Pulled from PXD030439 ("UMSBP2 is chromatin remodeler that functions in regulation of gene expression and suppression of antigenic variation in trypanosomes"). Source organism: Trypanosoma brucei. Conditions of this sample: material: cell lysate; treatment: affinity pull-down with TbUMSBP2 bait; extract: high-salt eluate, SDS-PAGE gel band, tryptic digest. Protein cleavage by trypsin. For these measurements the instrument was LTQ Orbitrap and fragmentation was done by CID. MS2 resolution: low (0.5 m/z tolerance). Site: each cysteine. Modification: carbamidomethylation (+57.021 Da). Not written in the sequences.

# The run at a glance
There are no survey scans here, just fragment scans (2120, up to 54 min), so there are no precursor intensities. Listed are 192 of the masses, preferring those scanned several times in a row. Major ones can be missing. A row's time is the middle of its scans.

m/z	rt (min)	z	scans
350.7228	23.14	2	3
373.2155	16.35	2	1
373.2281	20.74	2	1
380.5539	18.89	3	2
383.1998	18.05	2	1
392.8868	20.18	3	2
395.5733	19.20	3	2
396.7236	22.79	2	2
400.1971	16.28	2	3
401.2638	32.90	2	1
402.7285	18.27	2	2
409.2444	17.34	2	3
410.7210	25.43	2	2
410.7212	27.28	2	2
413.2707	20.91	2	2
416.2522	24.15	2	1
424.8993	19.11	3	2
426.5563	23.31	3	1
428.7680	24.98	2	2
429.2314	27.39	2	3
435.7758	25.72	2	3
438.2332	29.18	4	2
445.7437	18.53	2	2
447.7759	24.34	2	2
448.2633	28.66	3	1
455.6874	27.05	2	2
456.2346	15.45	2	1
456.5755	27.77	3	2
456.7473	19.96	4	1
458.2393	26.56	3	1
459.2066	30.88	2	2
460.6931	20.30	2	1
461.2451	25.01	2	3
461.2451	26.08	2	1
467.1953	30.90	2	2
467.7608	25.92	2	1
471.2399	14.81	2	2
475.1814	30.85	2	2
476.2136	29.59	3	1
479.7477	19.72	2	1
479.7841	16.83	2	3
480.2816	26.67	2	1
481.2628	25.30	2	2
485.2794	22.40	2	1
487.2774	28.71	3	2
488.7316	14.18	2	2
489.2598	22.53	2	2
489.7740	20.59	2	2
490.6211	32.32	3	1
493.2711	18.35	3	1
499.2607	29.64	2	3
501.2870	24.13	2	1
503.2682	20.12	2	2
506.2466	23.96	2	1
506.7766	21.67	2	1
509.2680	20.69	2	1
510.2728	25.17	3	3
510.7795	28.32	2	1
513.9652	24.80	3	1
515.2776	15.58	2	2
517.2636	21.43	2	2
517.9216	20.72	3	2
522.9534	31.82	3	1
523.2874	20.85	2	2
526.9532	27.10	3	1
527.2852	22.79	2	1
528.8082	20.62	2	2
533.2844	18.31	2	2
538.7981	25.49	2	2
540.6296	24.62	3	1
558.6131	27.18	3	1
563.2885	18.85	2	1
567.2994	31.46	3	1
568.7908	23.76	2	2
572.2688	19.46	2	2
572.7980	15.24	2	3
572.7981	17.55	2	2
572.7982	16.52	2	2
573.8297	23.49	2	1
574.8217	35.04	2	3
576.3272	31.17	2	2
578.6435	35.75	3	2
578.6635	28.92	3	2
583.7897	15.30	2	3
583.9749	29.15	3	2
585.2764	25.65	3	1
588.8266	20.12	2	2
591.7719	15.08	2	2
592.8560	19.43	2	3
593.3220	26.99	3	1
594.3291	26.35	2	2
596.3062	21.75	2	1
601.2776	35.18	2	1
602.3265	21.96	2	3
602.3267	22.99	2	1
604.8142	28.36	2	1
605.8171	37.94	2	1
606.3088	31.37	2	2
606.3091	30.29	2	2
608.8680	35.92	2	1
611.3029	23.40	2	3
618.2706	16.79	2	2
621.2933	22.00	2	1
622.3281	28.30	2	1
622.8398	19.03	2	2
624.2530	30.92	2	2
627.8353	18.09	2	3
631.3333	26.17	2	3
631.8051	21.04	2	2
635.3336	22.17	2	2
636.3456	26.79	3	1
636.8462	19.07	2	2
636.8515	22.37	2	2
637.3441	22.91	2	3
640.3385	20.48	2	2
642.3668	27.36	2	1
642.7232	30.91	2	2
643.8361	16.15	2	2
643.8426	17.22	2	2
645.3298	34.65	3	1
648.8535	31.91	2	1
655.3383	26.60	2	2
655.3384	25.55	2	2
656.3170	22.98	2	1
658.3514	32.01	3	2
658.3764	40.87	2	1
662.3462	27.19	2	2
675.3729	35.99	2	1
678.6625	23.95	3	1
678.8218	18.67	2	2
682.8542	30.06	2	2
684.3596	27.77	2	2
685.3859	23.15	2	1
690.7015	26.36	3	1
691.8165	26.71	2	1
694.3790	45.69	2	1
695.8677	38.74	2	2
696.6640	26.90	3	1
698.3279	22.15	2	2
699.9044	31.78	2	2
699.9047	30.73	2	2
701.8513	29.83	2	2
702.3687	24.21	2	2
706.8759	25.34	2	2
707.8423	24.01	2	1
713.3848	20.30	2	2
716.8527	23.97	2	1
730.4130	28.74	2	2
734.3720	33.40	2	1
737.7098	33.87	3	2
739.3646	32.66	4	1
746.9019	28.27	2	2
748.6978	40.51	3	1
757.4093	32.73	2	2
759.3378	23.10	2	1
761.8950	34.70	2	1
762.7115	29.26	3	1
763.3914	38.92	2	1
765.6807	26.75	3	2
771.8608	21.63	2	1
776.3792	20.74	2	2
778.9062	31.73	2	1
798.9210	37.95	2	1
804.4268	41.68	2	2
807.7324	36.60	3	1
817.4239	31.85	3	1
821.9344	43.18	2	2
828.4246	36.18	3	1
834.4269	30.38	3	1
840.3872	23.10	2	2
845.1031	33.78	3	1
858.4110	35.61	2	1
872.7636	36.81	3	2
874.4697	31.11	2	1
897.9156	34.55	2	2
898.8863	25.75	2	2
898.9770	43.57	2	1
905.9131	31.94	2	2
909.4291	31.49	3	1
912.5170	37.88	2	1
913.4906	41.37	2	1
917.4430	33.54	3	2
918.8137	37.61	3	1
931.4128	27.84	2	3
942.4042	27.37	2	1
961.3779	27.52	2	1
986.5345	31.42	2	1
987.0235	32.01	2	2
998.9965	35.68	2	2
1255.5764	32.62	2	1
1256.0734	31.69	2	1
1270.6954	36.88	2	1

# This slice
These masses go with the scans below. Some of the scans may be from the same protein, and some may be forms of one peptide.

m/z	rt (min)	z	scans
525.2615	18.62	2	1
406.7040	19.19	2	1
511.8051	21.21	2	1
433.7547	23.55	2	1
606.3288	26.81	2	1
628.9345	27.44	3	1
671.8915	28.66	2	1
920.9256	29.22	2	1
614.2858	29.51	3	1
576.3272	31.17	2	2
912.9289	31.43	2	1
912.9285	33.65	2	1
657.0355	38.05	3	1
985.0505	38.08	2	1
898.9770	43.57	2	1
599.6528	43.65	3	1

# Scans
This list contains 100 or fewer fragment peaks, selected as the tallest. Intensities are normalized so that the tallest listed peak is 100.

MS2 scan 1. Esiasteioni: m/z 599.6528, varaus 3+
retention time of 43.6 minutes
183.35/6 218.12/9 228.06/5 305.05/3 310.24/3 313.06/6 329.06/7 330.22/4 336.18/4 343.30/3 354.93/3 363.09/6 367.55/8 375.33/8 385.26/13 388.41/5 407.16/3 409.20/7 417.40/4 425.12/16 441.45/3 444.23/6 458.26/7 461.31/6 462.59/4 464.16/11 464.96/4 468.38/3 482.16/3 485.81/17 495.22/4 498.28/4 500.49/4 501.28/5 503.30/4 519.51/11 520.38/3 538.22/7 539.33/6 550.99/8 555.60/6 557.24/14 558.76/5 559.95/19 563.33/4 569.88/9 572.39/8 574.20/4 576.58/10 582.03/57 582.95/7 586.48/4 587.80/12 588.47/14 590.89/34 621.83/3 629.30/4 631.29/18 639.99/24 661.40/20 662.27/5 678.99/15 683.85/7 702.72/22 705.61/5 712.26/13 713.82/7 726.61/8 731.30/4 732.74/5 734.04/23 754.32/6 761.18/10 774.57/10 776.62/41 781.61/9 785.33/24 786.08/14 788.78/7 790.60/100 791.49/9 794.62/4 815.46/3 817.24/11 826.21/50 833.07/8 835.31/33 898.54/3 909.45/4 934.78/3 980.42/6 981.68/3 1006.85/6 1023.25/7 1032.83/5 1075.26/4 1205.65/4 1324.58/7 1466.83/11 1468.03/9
Peak assignments:
| m/z | ion |
|---|---|
| 218.12 | y2 |
| 661.40 | y6 |
| 774.57 | y7 |
| 639.99 | y13++ |
| 712.26 | y15++ |
| 785.33 | y16++ |
| 835.31 | y17++ |
| 228.06 | b3 |
| 375.33 | b4 |
| 1466.83 | b16 |
| 734.04 | b16++ |
| 790.60 | b17++ |
| 826.21 | b18++ |
| 776.62 | y16-H2O++ |
| 501.28 | b6-H2O |
| 629.30 | b8-H2O |
| 559.95 | b13-H2O++ |
| 781.61 | b17-H2O++ |
| 817.24 | b18-H2O++ |
| 631.29 | y13-NH3++ or y13-H2O++ |
| 662.27 | y6 13C |
Best match: GAVFGSGAFGTALACVLAK
Reliability: confident

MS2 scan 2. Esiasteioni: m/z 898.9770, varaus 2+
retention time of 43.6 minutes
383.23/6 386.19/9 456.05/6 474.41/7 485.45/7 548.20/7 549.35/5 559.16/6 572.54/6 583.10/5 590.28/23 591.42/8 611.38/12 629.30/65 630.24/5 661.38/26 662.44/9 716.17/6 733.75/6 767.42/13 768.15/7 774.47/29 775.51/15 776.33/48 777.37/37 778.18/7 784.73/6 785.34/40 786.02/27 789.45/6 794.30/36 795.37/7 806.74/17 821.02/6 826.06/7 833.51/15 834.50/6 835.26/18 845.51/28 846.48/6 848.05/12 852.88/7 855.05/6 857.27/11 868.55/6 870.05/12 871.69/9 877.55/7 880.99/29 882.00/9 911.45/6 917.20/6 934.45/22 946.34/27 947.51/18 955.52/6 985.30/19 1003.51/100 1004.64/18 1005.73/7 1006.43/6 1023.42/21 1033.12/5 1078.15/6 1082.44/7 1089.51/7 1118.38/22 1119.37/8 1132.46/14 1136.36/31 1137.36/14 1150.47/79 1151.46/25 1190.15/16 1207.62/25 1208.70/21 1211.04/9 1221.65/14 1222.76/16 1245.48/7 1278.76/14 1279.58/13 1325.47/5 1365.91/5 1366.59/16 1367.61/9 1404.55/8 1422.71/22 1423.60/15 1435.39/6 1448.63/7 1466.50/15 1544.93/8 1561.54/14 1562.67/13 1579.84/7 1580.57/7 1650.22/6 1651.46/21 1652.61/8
Same neutral mass as scan 1, at another charge and at about the same time. Recurring here: scan 1's b16, y6, y7 and y16++.
Peak assignments:
| m/z | ion |
|---|---|
| 590.28 | y5 |
| 661.38 | y6 |
| 774.47 | y7 |
| 845.51 | y8 |
| 946.34 | y9 |
| 1003.51 | y10 |
| 1150.47 | y11 |
| 1221.65 | y12 |
| 611.38 | y12++ |
| 1278.76 | y13 |
| 1422.71 | y15 |
| 785.34 | y16++ |
| 794.30 | b9 |
| 1023.42 | b12 |
| 1136.36 | b13 |
| 1207.62 | b14 |
| 1466.50 | b16 |
| 1579.84 | b17 |
| 1404.55 | y15-H2O |
| 629.30 | b8-H2O |
| 934.45 | b11-H2O |
| 1118.38 | b13-H2O |
| 1448.63 | b16-H2O |
| 548.20 | a7 |
| 776.33 | b9-H2O or y16-H2O++ |
| 591.42 | y5 13C |
| 630.24 | b8-H2O 13C |
| 662.44 | y6 13C |
| 775.51 | y7 13C |
| 795.37 | b9 13C |
| 846.48 | y8 13C |
| 947.51 | y9 13C |
| 1004.64 | y10 13C |
| 1119.37 | b13-H2O 13C |
| 1137.36 | b13 13C |
| 1151.46 | y11 13C |
| 1208.70 | b14 13C |
| 1279.58 | y13 13C |
| 1423.60 | y15 13C |
Best match: GAVFGSGAFGTALACVLAK
Reliability: confident

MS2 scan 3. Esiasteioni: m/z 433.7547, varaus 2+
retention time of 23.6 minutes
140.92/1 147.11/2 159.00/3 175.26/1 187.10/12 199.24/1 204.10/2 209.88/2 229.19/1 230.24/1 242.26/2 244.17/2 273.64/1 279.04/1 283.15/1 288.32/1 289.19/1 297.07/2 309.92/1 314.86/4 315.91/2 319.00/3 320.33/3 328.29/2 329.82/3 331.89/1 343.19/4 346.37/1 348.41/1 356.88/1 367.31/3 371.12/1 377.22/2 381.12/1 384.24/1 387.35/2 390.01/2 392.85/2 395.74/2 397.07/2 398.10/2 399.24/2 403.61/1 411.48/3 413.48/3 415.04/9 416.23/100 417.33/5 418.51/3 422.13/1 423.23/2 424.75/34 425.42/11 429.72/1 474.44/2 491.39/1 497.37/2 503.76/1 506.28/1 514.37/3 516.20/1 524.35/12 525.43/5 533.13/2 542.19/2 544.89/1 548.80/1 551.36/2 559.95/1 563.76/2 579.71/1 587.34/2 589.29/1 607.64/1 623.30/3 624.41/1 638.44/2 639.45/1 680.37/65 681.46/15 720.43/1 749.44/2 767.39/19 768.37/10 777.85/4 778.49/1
Peak assignments:
| m/z | ion |
|---|---|
| 423.23 | y3 |
| 524.35 | y4 |
| 623.30 | y5 |
| 680.37 | y6 |
| 767.39 | y7 |
| 187.10 | b2 |
| 244.17 | b3 |
| 343.19 | b4 |
| 749.44 | y7-H2O |
| 416.23 | a5 |
| 424.75 | prec-H2O++ |
| 525.43 | y4 13C |
| 624.41 | y5 13C |
| 681.46 | y6 13C |
| 768.37 | y7 13C |
Best match: VSGVTYLK
Reliability: confident

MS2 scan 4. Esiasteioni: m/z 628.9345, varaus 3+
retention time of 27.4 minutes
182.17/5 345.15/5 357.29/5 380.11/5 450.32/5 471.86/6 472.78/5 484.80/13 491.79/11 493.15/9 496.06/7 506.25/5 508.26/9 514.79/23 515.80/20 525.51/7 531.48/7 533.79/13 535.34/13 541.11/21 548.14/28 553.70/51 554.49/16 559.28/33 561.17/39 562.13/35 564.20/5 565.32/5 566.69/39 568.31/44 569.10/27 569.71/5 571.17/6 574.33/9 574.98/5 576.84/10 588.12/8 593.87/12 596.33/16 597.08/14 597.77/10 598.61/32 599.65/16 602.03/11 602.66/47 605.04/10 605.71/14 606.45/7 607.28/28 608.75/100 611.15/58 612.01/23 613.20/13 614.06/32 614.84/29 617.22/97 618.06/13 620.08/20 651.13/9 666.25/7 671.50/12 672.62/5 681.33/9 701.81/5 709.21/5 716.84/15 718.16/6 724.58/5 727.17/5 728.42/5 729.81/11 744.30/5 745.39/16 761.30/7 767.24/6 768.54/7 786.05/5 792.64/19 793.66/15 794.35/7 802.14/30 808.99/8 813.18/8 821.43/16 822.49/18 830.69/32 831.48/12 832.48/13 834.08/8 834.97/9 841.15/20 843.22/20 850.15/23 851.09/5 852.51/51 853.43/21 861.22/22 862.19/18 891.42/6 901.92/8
Peak assignments: no assignments
Best match: none found

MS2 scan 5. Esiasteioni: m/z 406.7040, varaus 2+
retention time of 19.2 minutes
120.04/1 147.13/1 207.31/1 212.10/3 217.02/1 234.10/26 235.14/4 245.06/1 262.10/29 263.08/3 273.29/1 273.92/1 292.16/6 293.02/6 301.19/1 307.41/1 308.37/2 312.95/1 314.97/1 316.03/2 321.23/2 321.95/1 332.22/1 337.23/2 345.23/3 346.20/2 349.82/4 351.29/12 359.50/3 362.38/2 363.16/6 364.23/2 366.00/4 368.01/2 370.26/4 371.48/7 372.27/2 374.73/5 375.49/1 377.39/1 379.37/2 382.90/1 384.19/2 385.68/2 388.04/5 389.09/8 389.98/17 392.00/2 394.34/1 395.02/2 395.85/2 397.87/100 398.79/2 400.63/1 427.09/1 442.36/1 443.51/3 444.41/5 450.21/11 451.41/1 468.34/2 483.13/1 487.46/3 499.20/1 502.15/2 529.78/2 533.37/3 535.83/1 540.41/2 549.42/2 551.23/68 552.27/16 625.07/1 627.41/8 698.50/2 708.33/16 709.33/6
Peak assignments:
| m/z | ion |
|---|---|
| 351.29 | y3 |
| 450.21 | y4 |
| 551.23 | y5 |
| 349.82 | y6++ |
| 262.10 | b2 |
| 363.16 | b3 |
| 345.23 | b3-H2O |
| 234.10 | a2 |
| 397.87 | prec-H2O++ |
| 364.23 | b3 13C |
| 451.41 | y4 13C |
| 552.27 | y5 13C |
Best match: NFTVGM[+15.9949]K
Reliability: confident

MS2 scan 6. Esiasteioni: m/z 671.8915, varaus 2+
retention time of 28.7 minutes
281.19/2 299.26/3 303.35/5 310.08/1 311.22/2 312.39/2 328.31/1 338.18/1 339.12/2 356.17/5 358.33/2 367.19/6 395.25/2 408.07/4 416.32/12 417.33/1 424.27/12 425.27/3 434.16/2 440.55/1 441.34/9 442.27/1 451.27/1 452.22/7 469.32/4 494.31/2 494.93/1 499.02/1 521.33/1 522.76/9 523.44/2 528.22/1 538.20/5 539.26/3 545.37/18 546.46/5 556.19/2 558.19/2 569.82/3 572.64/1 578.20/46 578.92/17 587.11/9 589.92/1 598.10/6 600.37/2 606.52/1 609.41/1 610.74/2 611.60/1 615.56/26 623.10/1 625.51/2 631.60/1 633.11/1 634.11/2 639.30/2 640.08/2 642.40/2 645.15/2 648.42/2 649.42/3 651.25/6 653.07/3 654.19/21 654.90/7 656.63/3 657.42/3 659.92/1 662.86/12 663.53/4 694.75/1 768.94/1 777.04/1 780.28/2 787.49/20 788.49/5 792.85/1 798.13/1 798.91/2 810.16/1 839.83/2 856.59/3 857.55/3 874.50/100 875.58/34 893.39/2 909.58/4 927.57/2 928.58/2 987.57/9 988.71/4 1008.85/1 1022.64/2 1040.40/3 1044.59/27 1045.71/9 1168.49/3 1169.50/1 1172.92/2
Peak assignments:
| m/z | ion |
|---|---|
| 303.35 | y2 |
| 416.32 | y3 |
| 545.37 | y4 |
| 787.49 | y6 |
| 874.50 | y7 |
| 987.57 | y8 |
| 494.31 | y8++ |
| 1044.59 | y9 |
| 522.76 | y9++ |
| 587.11 | y10++ |
| 615.56 | y11++ |
| 299.26 | b3 |
| 356.17 | b4 |
| 469.32 | b5 |
| 927.57 | b9 |
| 657.42 | y5-NH3 |
| 856.59 | y7-H2O |
| 857.55 | y7-NH3 |
| 281.19 | b3-H2O |
| 452.22 | b5-NH3 |
| 909.58 | b9-H2O |
| 1022.64 | b10-H2O |
| 441.34 | a5 |
| 662.86 | prec-H2O++ |
| 417.33 | y3 13C |
| 546.46 | y4 13C |
| 788.49 | y6 13C |
| 875.58 | y7 13C |
| 928.58 | b9 13C |
| 988.71 | y8 13C |
| 1045.71 | y9 13C |
Best match: LGQGISLEEIKR
Reliability: confident

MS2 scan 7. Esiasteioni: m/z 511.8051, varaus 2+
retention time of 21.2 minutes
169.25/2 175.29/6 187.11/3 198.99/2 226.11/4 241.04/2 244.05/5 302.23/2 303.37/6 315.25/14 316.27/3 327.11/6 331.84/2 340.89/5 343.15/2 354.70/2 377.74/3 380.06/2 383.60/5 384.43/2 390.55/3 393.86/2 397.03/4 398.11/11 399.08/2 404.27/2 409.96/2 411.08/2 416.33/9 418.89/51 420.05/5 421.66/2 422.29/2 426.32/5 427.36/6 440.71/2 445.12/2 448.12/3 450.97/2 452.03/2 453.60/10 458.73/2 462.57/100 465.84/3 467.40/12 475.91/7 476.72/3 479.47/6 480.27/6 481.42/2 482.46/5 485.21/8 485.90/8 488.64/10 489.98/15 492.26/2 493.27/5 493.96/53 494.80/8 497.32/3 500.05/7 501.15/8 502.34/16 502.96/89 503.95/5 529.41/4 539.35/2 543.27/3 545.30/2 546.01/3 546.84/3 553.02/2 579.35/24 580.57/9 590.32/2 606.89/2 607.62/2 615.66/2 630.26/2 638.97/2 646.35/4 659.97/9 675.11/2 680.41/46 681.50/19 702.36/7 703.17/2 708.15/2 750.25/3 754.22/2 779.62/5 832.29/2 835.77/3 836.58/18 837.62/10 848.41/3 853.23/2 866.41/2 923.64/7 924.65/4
Compared with scan 3, this peptide measures about 156.10 Da heavier. Shared peaks include scan 3's b2 and b4. Moved by the same mass: that scan's y3 to 579.35 (y4 here), y4 to 680.41 (y5 here), y6 to 836.58 (y7 here), y7 to 923.64 (y8 here).
Peak assignments:
| m/z | ion |
|---|---|
| 175.29 | y1 |
| 303.37 | y2 |
| 416.33 | y3 |
| 579.35 | y4 |
| 680.41 | y5 |
| 836.58 | y7 |
| 418.89 | y7++ |
| 923.64 | y8 |
| 462.57 | y8++ |
| 187.11 | b2 |
| 343.15 | b4 |
| 226.11 | b3-H2O |
| 426.32 | b5-H2O |
| 702.36 | b7-H2O |
| 315.25 | a4 |
| 502.96 | prec-H2O++ |
| 681.50 | y5 13C |
| 703.17 | b7-H2O 13C |
| 837.62 | y7 13C |
| 924.65 | y8 13C |
Best match: VSGVTYLKR
Reliability: confident

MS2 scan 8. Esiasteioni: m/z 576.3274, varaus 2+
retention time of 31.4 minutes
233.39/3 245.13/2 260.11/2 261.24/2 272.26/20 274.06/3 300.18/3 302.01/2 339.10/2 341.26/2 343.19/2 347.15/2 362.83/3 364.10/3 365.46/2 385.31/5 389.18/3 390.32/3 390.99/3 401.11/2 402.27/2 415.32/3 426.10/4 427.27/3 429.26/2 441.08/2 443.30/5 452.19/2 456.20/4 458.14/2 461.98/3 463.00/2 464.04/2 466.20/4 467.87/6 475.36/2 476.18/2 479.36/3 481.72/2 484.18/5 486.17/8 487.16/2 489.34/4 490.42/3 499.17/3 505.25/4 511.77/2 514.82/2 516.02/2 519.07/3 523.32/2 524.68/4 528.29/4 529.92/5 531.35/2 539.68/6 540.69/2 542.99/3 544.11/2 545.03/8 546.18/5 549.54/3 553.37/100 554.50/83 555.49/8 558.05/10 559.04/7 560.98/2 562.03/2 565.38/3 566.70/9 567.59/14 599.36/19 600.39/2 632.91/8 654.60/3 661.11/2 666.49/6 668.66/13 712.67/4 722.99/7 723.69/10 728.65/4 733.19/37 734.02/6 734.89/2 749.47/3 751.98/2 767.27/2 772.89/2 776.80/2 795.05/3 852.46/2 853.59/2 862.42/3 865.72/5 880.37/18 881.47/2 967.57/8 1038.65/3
Peak assignments:
| m/z | ion |
|---|---|
| 385.31 | y3 |
| 553.37 | y5 |
| 666.49 | y6 |
| 723.69 | y7 |
| 967.57 | y9 |
| 1038.65 | y10 |
| 300.18 | b3 |
| 486.17 | b5 |
| 599.36 | b6 |
| 880.37 | b9 |
| 749.47 | b8-H2O |
| 862.42 | b9-H2O |
| 272.26 | y2 or a3 |
| 567.59 | prec-H2O++ |
| 487.16 | b5 13C |
| 600.39 | b6 13C |
| 881.47 | b9 13C |
Best match: LADEGLPALPR
Reliability: confident

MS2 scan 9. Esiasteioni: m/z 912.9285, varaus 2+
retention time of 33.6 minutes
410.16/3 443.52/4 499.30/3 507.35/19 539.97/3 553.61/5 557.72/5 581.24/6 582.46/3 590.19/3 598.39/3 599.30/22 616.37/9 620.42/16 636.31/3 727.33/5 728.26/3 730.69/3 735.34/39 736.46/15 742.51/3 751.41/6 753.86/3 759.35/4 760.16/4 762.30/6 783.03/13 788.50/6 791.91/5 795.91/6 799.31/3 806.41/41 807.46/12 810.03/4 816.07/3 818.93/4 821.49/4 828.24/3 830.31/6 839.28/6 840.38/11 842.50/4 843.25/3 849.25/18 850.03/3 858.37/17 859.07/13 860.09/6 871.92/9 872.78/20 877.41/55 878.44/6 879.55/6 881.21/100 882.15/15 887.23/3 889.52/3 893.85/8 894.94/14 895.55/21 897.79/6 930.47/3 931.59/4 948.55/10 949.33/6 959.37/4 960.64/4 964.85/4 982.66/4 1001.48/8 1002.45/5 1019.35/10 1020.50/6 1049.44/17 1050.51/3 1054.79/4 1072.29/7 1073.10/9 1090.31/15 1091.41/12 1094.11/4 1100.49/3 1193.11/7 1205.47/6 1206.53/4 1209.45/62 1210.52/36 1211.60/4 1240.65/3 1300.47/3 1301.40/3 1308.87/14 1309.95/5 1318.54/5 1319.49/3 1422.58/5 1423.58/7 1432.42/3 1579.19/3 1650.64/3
Peak assignments:
| m/z | ion |
|---|---|
| 507.35 | y4 |
| 620.42 | y5 |
| 735.34 | y6 |
| 806.41 | y7 |
| 877.41 | y8 |
| 1049.44 | y10 |
| 1209.45 | y11 |
| 1308.87 | y12 |
| 1422.58 | y13 |
| 616.37 | b6 |
| 1019.35 | b10 |
| 1090.31 | b11 |
| 1205.47 | b12 |
| 1318.54 | b13 |
| 1650.64 | b16 |
| 499.30 | b5-H2O |
| 598.39 | b6-H2O |
| 599.30 | b6-NH3 |
| 759.35 | b7-NH3 |
| 1001.48 | b10-H2O |
| 948.55 | y9 or b9 |
| 736.46 | y6 13C |
| 807.46 | y7 13C |
| 878.44 | y8 13C |
| 1020.50 | b10 13C |
| 1050.51 | y10 13C |
| 1091.41 | b11 13C |
| 1206.53 | b12 13C |
| 1210.52 | y11 13C |
| 1309.95 | y12 13C |
| 1319.49 | b13 13C |
Best match: GMLTNVCTAAADINM[+15.9949]AR
Reliability: confident

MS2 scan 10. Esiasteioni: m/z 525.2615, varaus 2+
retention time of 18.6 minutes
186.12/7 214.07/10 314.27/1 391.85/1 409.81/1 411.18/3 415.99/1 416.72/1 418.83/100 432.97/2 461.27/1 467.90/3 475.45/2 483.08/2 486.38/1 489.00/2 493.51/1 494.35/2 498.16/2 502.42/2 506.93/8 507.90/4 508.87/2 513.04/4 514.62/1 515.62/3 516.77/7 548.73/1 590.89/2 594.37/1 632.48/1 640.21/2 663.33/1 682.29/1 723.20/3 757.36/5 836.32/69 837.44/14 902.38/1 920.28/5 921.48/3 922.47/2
Peak assignments:
| m/z | ion |
|---|---|
| 640.21 | y5 |
| 836.32 | y7 |
| 418.83 | y7++ |
| 214.07 | b2 |
| 186.12 | a2 |
| 837.44 | y7 13C |
Best match: NVPVVM[+15.9949]CSK
Reliability: leaning

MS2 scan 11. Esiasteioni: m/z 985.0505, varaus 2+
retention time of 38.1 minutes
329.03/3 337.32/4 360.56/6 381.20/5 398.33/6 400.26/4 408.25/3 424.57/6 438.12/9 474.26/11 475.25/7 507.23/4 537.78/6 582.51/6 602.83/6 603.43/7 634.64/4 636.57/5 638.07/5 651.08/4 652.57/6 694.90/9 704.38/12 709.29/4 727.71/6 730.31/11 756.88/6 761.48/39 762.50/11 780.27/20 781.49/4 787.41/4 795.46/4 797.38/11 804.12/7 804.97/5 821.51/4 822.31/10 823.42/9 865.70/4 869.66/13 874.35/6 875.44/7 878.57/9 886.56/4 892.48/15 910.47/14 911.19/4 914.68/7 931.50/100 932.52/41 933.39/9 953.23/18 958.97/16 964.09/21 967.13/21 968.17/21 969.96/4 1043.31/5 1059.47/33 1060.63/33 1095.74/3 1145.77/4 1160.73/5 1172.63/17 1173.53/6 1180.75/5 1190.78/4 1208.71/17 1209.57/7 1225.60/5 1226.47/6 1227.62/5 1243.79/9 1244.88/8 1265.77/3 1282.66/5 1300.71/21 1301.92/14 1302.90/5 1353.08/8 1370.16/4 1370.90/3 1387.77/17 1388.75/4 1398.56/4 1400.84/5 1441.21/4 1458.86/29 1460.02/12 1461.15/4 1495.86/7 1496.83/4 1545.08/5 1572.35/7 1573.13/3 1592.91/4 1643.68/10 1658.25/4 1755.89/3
Peak assignments:
| m/z | ion |
|---|---|
| 474.26 | y4 |
| 603.43 | y5 |
| 704.38 | y6 |
| 761.48 | y7 |
| 874.35 | y8 |
| 931.50 | y9 |
| 1059.47 | y10 |
| 1172.63 | y11 |
| 1243.79 | y12 |
| 1300.71 | y13 |
| 1387.77 | y14 |
| 1458.86 | y15 |
| 822.31 | y17++ |
| 1755.89 | y18 |
| 878.57 | y18++ |
| 398.33 | b4 |
| 582.51 | b6 |
| 797.38 | b9 |
| 910.47 | b10 |
| 1095.74 | b12 |
| 1208.71 | b13 |
| 1265.77 | b14 |
| 1495.86 | b16 |
| 1225.60 | y12-H2O |
| 1282.66 | y13-H2O |
| 869.66 | y18-H2O++ |
| 381.20 | b4-NH3 |
| 892.48 | b10-H2O |
| 1190.78 | b13-H2O |
| 1592.91 | b17-NH3 |
| 1180.75 | a13 |
| 762.50 | y7 13C |
| 932.52 | y9 13C |
| 1173.53 | y11 13C |
| 1209.57 | b13 13C |
| 1244.88 | y12 13C |
| 1388.75 | y14 13C |
| 1460.02 | y15 13C |
| 1496.83 | b16 13C |
Best match: NVLAIASGALKGLGTENNAR
Reliability: confident

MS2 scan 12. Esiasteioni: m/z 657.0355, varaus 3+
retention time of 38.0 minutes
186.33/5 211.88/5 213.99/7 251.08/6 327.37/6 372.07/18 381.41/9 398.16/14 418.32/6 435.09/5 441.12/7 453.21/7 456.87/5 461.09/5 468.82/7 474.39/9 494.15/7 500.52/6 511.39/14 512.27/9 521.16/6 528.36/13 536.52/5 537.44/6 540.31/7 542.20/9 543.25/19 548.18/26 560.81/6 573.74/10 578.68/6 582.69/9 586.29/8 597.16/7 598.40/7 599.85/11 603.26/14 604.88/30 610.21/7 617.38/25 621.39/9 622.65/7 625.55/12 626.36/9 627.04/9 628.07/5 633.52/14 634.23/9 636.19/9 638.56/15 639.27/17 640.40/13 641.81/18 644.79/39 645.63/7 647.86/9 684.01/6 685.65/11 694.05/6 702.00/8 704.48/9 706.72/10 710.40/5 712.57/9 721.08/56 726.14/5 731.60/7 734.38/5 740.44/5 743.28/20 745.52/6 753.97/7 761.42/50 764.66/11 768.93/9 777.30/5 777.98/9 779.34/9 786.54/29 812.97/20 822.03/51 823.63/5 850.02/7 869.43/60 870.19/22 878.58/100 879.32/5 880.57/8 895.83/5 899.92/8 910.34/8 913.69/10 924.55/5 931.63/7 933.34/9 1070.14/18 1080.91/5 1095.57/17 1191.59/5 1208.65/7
The same neutral mass as scan 11, in a different charge state and at about the same time. The peaks in common include that scan's b13, y4, y5, y6, y7, y9, y17++ and y18++.
Peak assignments:
| m/z | ion |
|---|---|
| 474.39 | y4 |
| 603.26 | y5 |
| 704.48 | y6 |
| 761.42 | y7 |
| 931.63 | y9 |
| 786.54 | y16++ |
| 822.03 | y17++ |
| 878.58 | y18++ |
| 213.99 | b2 |
| 327.37 | b3 |
| 398.16 | b4 |
| 511.39 | b5 |
| 910.34 | b10 |
| 1095.57 | b12 |
| 1208.65 | b13 |
| 604.88 | b13++ |
| 633.52 | b14++ |
| 684.01 | b15++ |
| 743.28 | y7-H2O |
| 721.08 | y15-H2O++ |
| 869.43 | y18-H2O++ |
| 779.34 | b9-H2O |
Best match: NVLAIASGALKGLGTENNAR
Reliability: confident

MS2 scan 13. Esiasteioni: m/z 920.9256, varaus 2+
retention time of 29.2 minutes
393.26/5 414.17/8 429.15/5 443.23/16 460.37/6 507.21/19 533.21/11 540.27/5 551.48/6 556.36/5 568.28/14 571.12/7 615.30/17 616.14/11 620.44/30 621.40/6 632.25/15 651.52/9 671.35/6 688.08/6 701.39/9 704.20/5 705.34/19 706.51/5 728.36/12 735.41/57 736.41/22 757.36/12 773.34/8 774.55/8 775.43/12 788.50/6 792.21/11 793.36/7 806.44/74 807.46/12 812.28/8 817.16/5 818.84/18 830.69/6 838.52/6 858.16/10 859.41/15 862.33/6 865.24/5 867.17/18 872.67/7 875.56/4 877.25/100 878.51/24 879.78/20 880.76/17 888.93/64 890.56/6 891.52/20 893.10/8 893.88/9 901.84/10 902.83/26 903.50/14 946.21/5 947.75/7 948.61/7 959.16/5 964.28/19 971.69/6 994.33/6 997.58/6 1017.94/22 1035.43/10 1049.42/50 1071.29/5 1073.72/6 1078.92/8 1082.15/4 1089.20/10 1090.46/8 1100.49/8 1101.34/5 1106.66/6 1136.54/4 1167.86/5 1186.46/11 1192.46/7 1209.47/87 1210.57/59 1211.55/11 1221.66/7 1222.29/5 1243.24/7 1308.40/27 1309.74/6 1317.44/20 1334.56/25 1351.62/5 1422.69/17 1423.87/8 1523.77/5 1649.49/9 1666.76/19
Compared with scan 9, this peptide measures about 15.99 Da heavier. Shared peaks include scan 9's y5, y6, y7, y8, y10, y11, y12 and y13. Shifted by that mass: that scan's b6 to 632.25, b10 to 1035.43, b11 to 1106.66, b12 to 1221.66, b13 to 1334.56.
Peak assignments:
| m/z | ion |
|---|---|
| 393.26 | y3 |
| 507.21 | y4 |
| 620.44 | y5 |
| 735.41 | y6 |
| 806.44 | y7 |
| 877.25 | y8 |
| 1049.42 | y10 |
| 1209.47 | y11 |
| 1308.40 | y12 |
| 1422.69 | y13 |
| 1523.77 | y14 |
| 818.84 | y15++ |
| 533.21 | b5 |
| 632.25 | b6 |
| 792.21 | b7 |
| 964.28 | b9 |
| 1035.43 | b10 |
| 1106.66 | b11 |
| 1221.66 | b12 |
| 1334.56 | b13 |
| 1666.76 | b16 |
| 859.41 | y8-H2O |
| 1192.46 | y11-NH3 |
| 615.30 | b6-NH3 |
| 775.43 | b7-NH3 |
| 1317.44 | b13-NH3 |
| 621.40 | y5 13C |
| 736.41 | y6 13C |
| 793.36 | b7 13C |
| 807.46 | y7 13C |
| 1210.57 | y11 13C |
| 1423.87 | y13 13C |
Best match: GM[+15.9949]LTNVCTAAADINM[+15.9949]AR
Reliability: confident

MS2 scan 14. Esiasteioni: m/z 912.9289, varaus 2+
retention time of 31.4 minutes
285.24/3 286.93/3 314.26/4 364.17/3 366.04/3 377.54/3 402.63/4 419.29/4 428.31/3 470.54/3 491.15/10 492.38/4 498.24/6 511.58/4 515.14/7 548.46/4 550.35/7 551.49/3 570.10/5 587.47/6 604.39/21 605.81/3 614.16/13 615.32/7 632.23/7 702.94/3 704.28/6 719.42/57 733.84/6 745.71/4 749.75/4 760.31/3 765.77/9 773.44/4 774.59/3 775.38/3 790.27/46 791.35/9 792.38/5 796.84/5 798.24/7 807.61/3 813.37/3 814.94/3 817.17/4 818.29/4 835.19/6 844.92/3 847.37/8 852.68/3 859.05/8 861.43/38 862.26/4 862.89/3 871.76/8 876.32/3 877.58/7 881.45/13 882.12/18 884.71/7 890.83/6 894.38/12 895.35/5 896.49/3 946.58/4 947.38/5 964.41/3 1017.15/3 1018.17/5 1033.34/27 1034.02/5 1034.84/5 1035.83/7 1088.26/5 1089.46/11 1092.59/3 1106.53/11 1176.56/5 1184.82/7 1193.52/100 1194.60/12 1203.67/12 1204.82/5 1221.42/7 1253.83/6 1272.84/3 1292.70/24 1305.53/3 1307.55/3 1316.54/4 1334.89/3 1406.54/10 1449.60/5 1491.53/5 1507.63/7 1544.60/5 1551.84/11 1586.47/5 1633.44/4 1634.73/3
Compared with scan 13, the neutral mass is about 15.99 Da lighter. Recurring here: that scan's b6, b9, b11 and b12. Shifted by that mass: scan 13's y4 to 491.15, y5 to 604.39, y6 to 719.42, y7 to 790.27, y8 to 861.43.
Peak assignments:
| m/z | ion |
|---|---|
| 491.15 | y4 |
| 604.39 | y5 |
| 719.42 | y6 |
| 790.27 | y7 |
| 861.43 | y8 |
| 1033.34 | y10 |
| 1193.52 | y11 |
| 1292.70 | y12 |
| 1406.54 | y13 |
| 1507.63 | y14 |
| 419.29 | b4 |
| 632.23 | b6 |
| 964.41 | b9 |
| 1106.53 | b11 |
| 1221.42 | b12 |
| 773.44 | y7-NH3 |
| 1176.56 | y11-NH3 |
| 515.14 | b5-H2O |
| 614.16 | b6-H2O |
| 876.32 | b8-NH3 |
| 947.38 | b9-NH3 |
| 1089.46 | b11-NH3 |
| 1203.67 | b12-H2O |
| 1316.54 | b13-H2O |
| 1551.84 | a15 |
| 791.35 | y7 13C |
| 862.26 | y8 13C |
| 1194.60 | y11 13C |
| 1204.82 | b12-H2O 13C |
Best match: GM[+15.9949]LTNVCTAAADINMAR
Reliability: confident

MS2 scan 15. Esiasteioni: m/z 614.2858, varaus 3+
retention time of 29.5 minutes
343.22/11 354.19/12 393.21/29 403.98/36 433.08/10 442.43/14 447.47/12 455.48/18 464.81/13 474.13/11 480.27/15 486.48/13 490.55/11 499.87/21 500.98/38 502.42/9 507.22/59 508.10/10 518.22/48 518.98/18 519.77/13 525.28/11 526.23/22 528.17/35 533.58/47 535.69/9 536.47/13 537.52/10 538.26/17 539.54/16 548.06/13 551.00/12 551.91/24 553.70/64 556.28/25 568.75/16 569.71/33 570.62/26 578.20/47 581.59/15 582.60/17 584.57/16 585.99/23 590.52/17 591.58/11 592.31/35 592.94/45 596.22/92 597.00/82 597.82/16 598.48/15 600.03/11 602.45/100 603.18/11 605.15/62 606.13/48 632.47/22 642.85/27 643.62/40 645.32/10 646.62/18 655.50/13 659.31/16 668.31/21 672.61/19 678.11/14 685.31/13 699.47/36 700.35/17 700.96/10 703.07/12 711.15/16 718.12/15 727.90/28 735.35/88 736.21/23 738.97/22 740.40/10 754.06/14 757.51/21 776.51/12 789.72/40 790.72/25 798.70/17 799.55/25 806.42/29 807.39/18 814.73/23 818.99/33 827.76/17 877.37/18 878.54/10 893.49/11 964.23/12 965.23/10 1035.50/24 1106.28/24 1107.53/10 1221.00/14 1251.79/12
Same neutral mass as scan 13, at another charge and at about the same time. Recurring here: scan 13's b10, y3, y4, y6, y7, y8 and y15++.
Peak assignments:
| m/z | ion |
|---|---|
| 393.21 | y3 |
| 507.22 | y4 |
| 735.35 | y6 |
| 806.42 | y7 |
| 403.98 | y7++ |
| 877.37 | y8 |
| 525.28 | y10++ |
| 605.15 | y11++ |
| 818.99 | y15++ |
| 893.49 | b8 |
| 447.47 | b8++ |
| 1035.50 | b10 |
| 518.22 | b10++ |
| 553.70 | b11++ |
| 508.10 | y4 13C |
| 736.21 | y6 13C |
| 807.39 | y7 13C |
| 878.54 | y8 13C |
Best match: GM[+15.9949]LTNVCTAAADINM[+15.9949]AR
Reliability: confident

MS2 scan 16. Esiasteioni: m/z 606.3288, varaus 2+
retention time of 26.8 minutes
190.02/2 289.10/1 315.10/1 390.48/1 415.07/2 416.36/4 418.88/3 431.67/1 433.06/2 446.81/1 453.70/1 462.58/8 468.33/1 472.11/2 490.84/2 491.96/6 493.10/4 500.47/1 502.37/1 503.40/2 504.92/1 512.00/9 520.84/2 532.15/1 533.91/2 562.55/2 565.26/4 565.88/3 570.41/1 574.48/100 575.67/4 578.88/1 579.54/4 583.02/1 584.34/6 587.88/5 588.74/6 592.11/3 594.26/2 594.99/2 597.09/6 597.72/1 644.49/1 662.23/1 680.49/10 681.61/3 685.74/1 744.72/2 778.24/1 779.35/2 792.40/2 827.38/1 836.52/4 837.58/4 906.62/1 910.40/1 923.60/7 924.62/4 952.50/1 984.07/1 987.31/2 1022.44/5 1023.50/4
Against scan 7, this peptide measures about 189.05 Da heavier. The peaks in common include scan 7's y3, y4, y5, y7, y7++, y8 and y8++.
Peak assignments:
| m/z | ion |
|---|---|
| 416.36 | y3 |
| 579.54 | y4 |
| 680.49 | y5 |
| 836.52 | y7 |
| 418.88 | y7++ |
| 923.60 | y8 |
| 462.58 | y8++ |
| 512.00 | y9++ |
| 190.02 | b1 |
| 681.61 | y5 13C |
| 924.62 | y8 13C |
Best match: [+42.0106]-M[+15.9949]VSGVTYLKR
Reliability: confident

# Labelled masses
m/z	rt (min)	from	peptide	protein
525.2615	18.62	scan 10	NVPVVM[+15.9949]CSK (uncertain)	GPD, if the peptide is right
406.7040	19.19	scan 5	NFTVGM[+15.9949]K	GPD
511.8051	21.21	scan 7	VSGVTYLKR	GPD
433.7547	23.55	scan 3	VSGVTYLK	GPD
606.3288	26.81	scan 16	[+42.0106]-M[+15.9949]VSGVTYLKR	GPD
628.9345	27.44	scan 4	no label	-
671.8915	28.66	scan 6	LGQGISLEEIKR	GPD
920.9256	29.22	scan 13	GM[+15.9949]LTNVCTAAADINM[+15.9949]AR	GPD
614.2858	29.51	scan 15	GM[+15.9949]LTNVCTAAADINM[+15.9949]AR	GPD
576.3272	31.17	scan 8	LADEGLPALPR	GPD
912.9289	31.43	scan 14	GM[+15.9949]LTNVCTAAADINMAR	GPD
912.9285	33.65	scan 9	GMLTNVCTAAADINM[+15.9949]AR	GPD
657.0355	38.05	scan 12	NVLAIASGALKGLGTENNAR	GPD
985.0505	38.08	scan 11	NVLAIASGALKGLGTENNAR	GPD
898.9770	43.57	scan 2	GAVFGSGAFGTALACVLAK	GPD
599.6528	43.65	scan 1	GAVFGSGAFGTALACVLAK	GPD

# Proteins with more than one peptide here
- Scans 1, 2, 3, 5, 6, 7, 8, 9, 11, 12, 13, 14, 15 and 16: 9 peptides of Glycerol-3-phosphate dehydrogenase [NAD(+)], glycosomal (GPD, P90593). These scans cover residues 1-29, 156-172, 204-223, 268-286 and 340-350 of its 354 residues. Scan 10 may belong here too.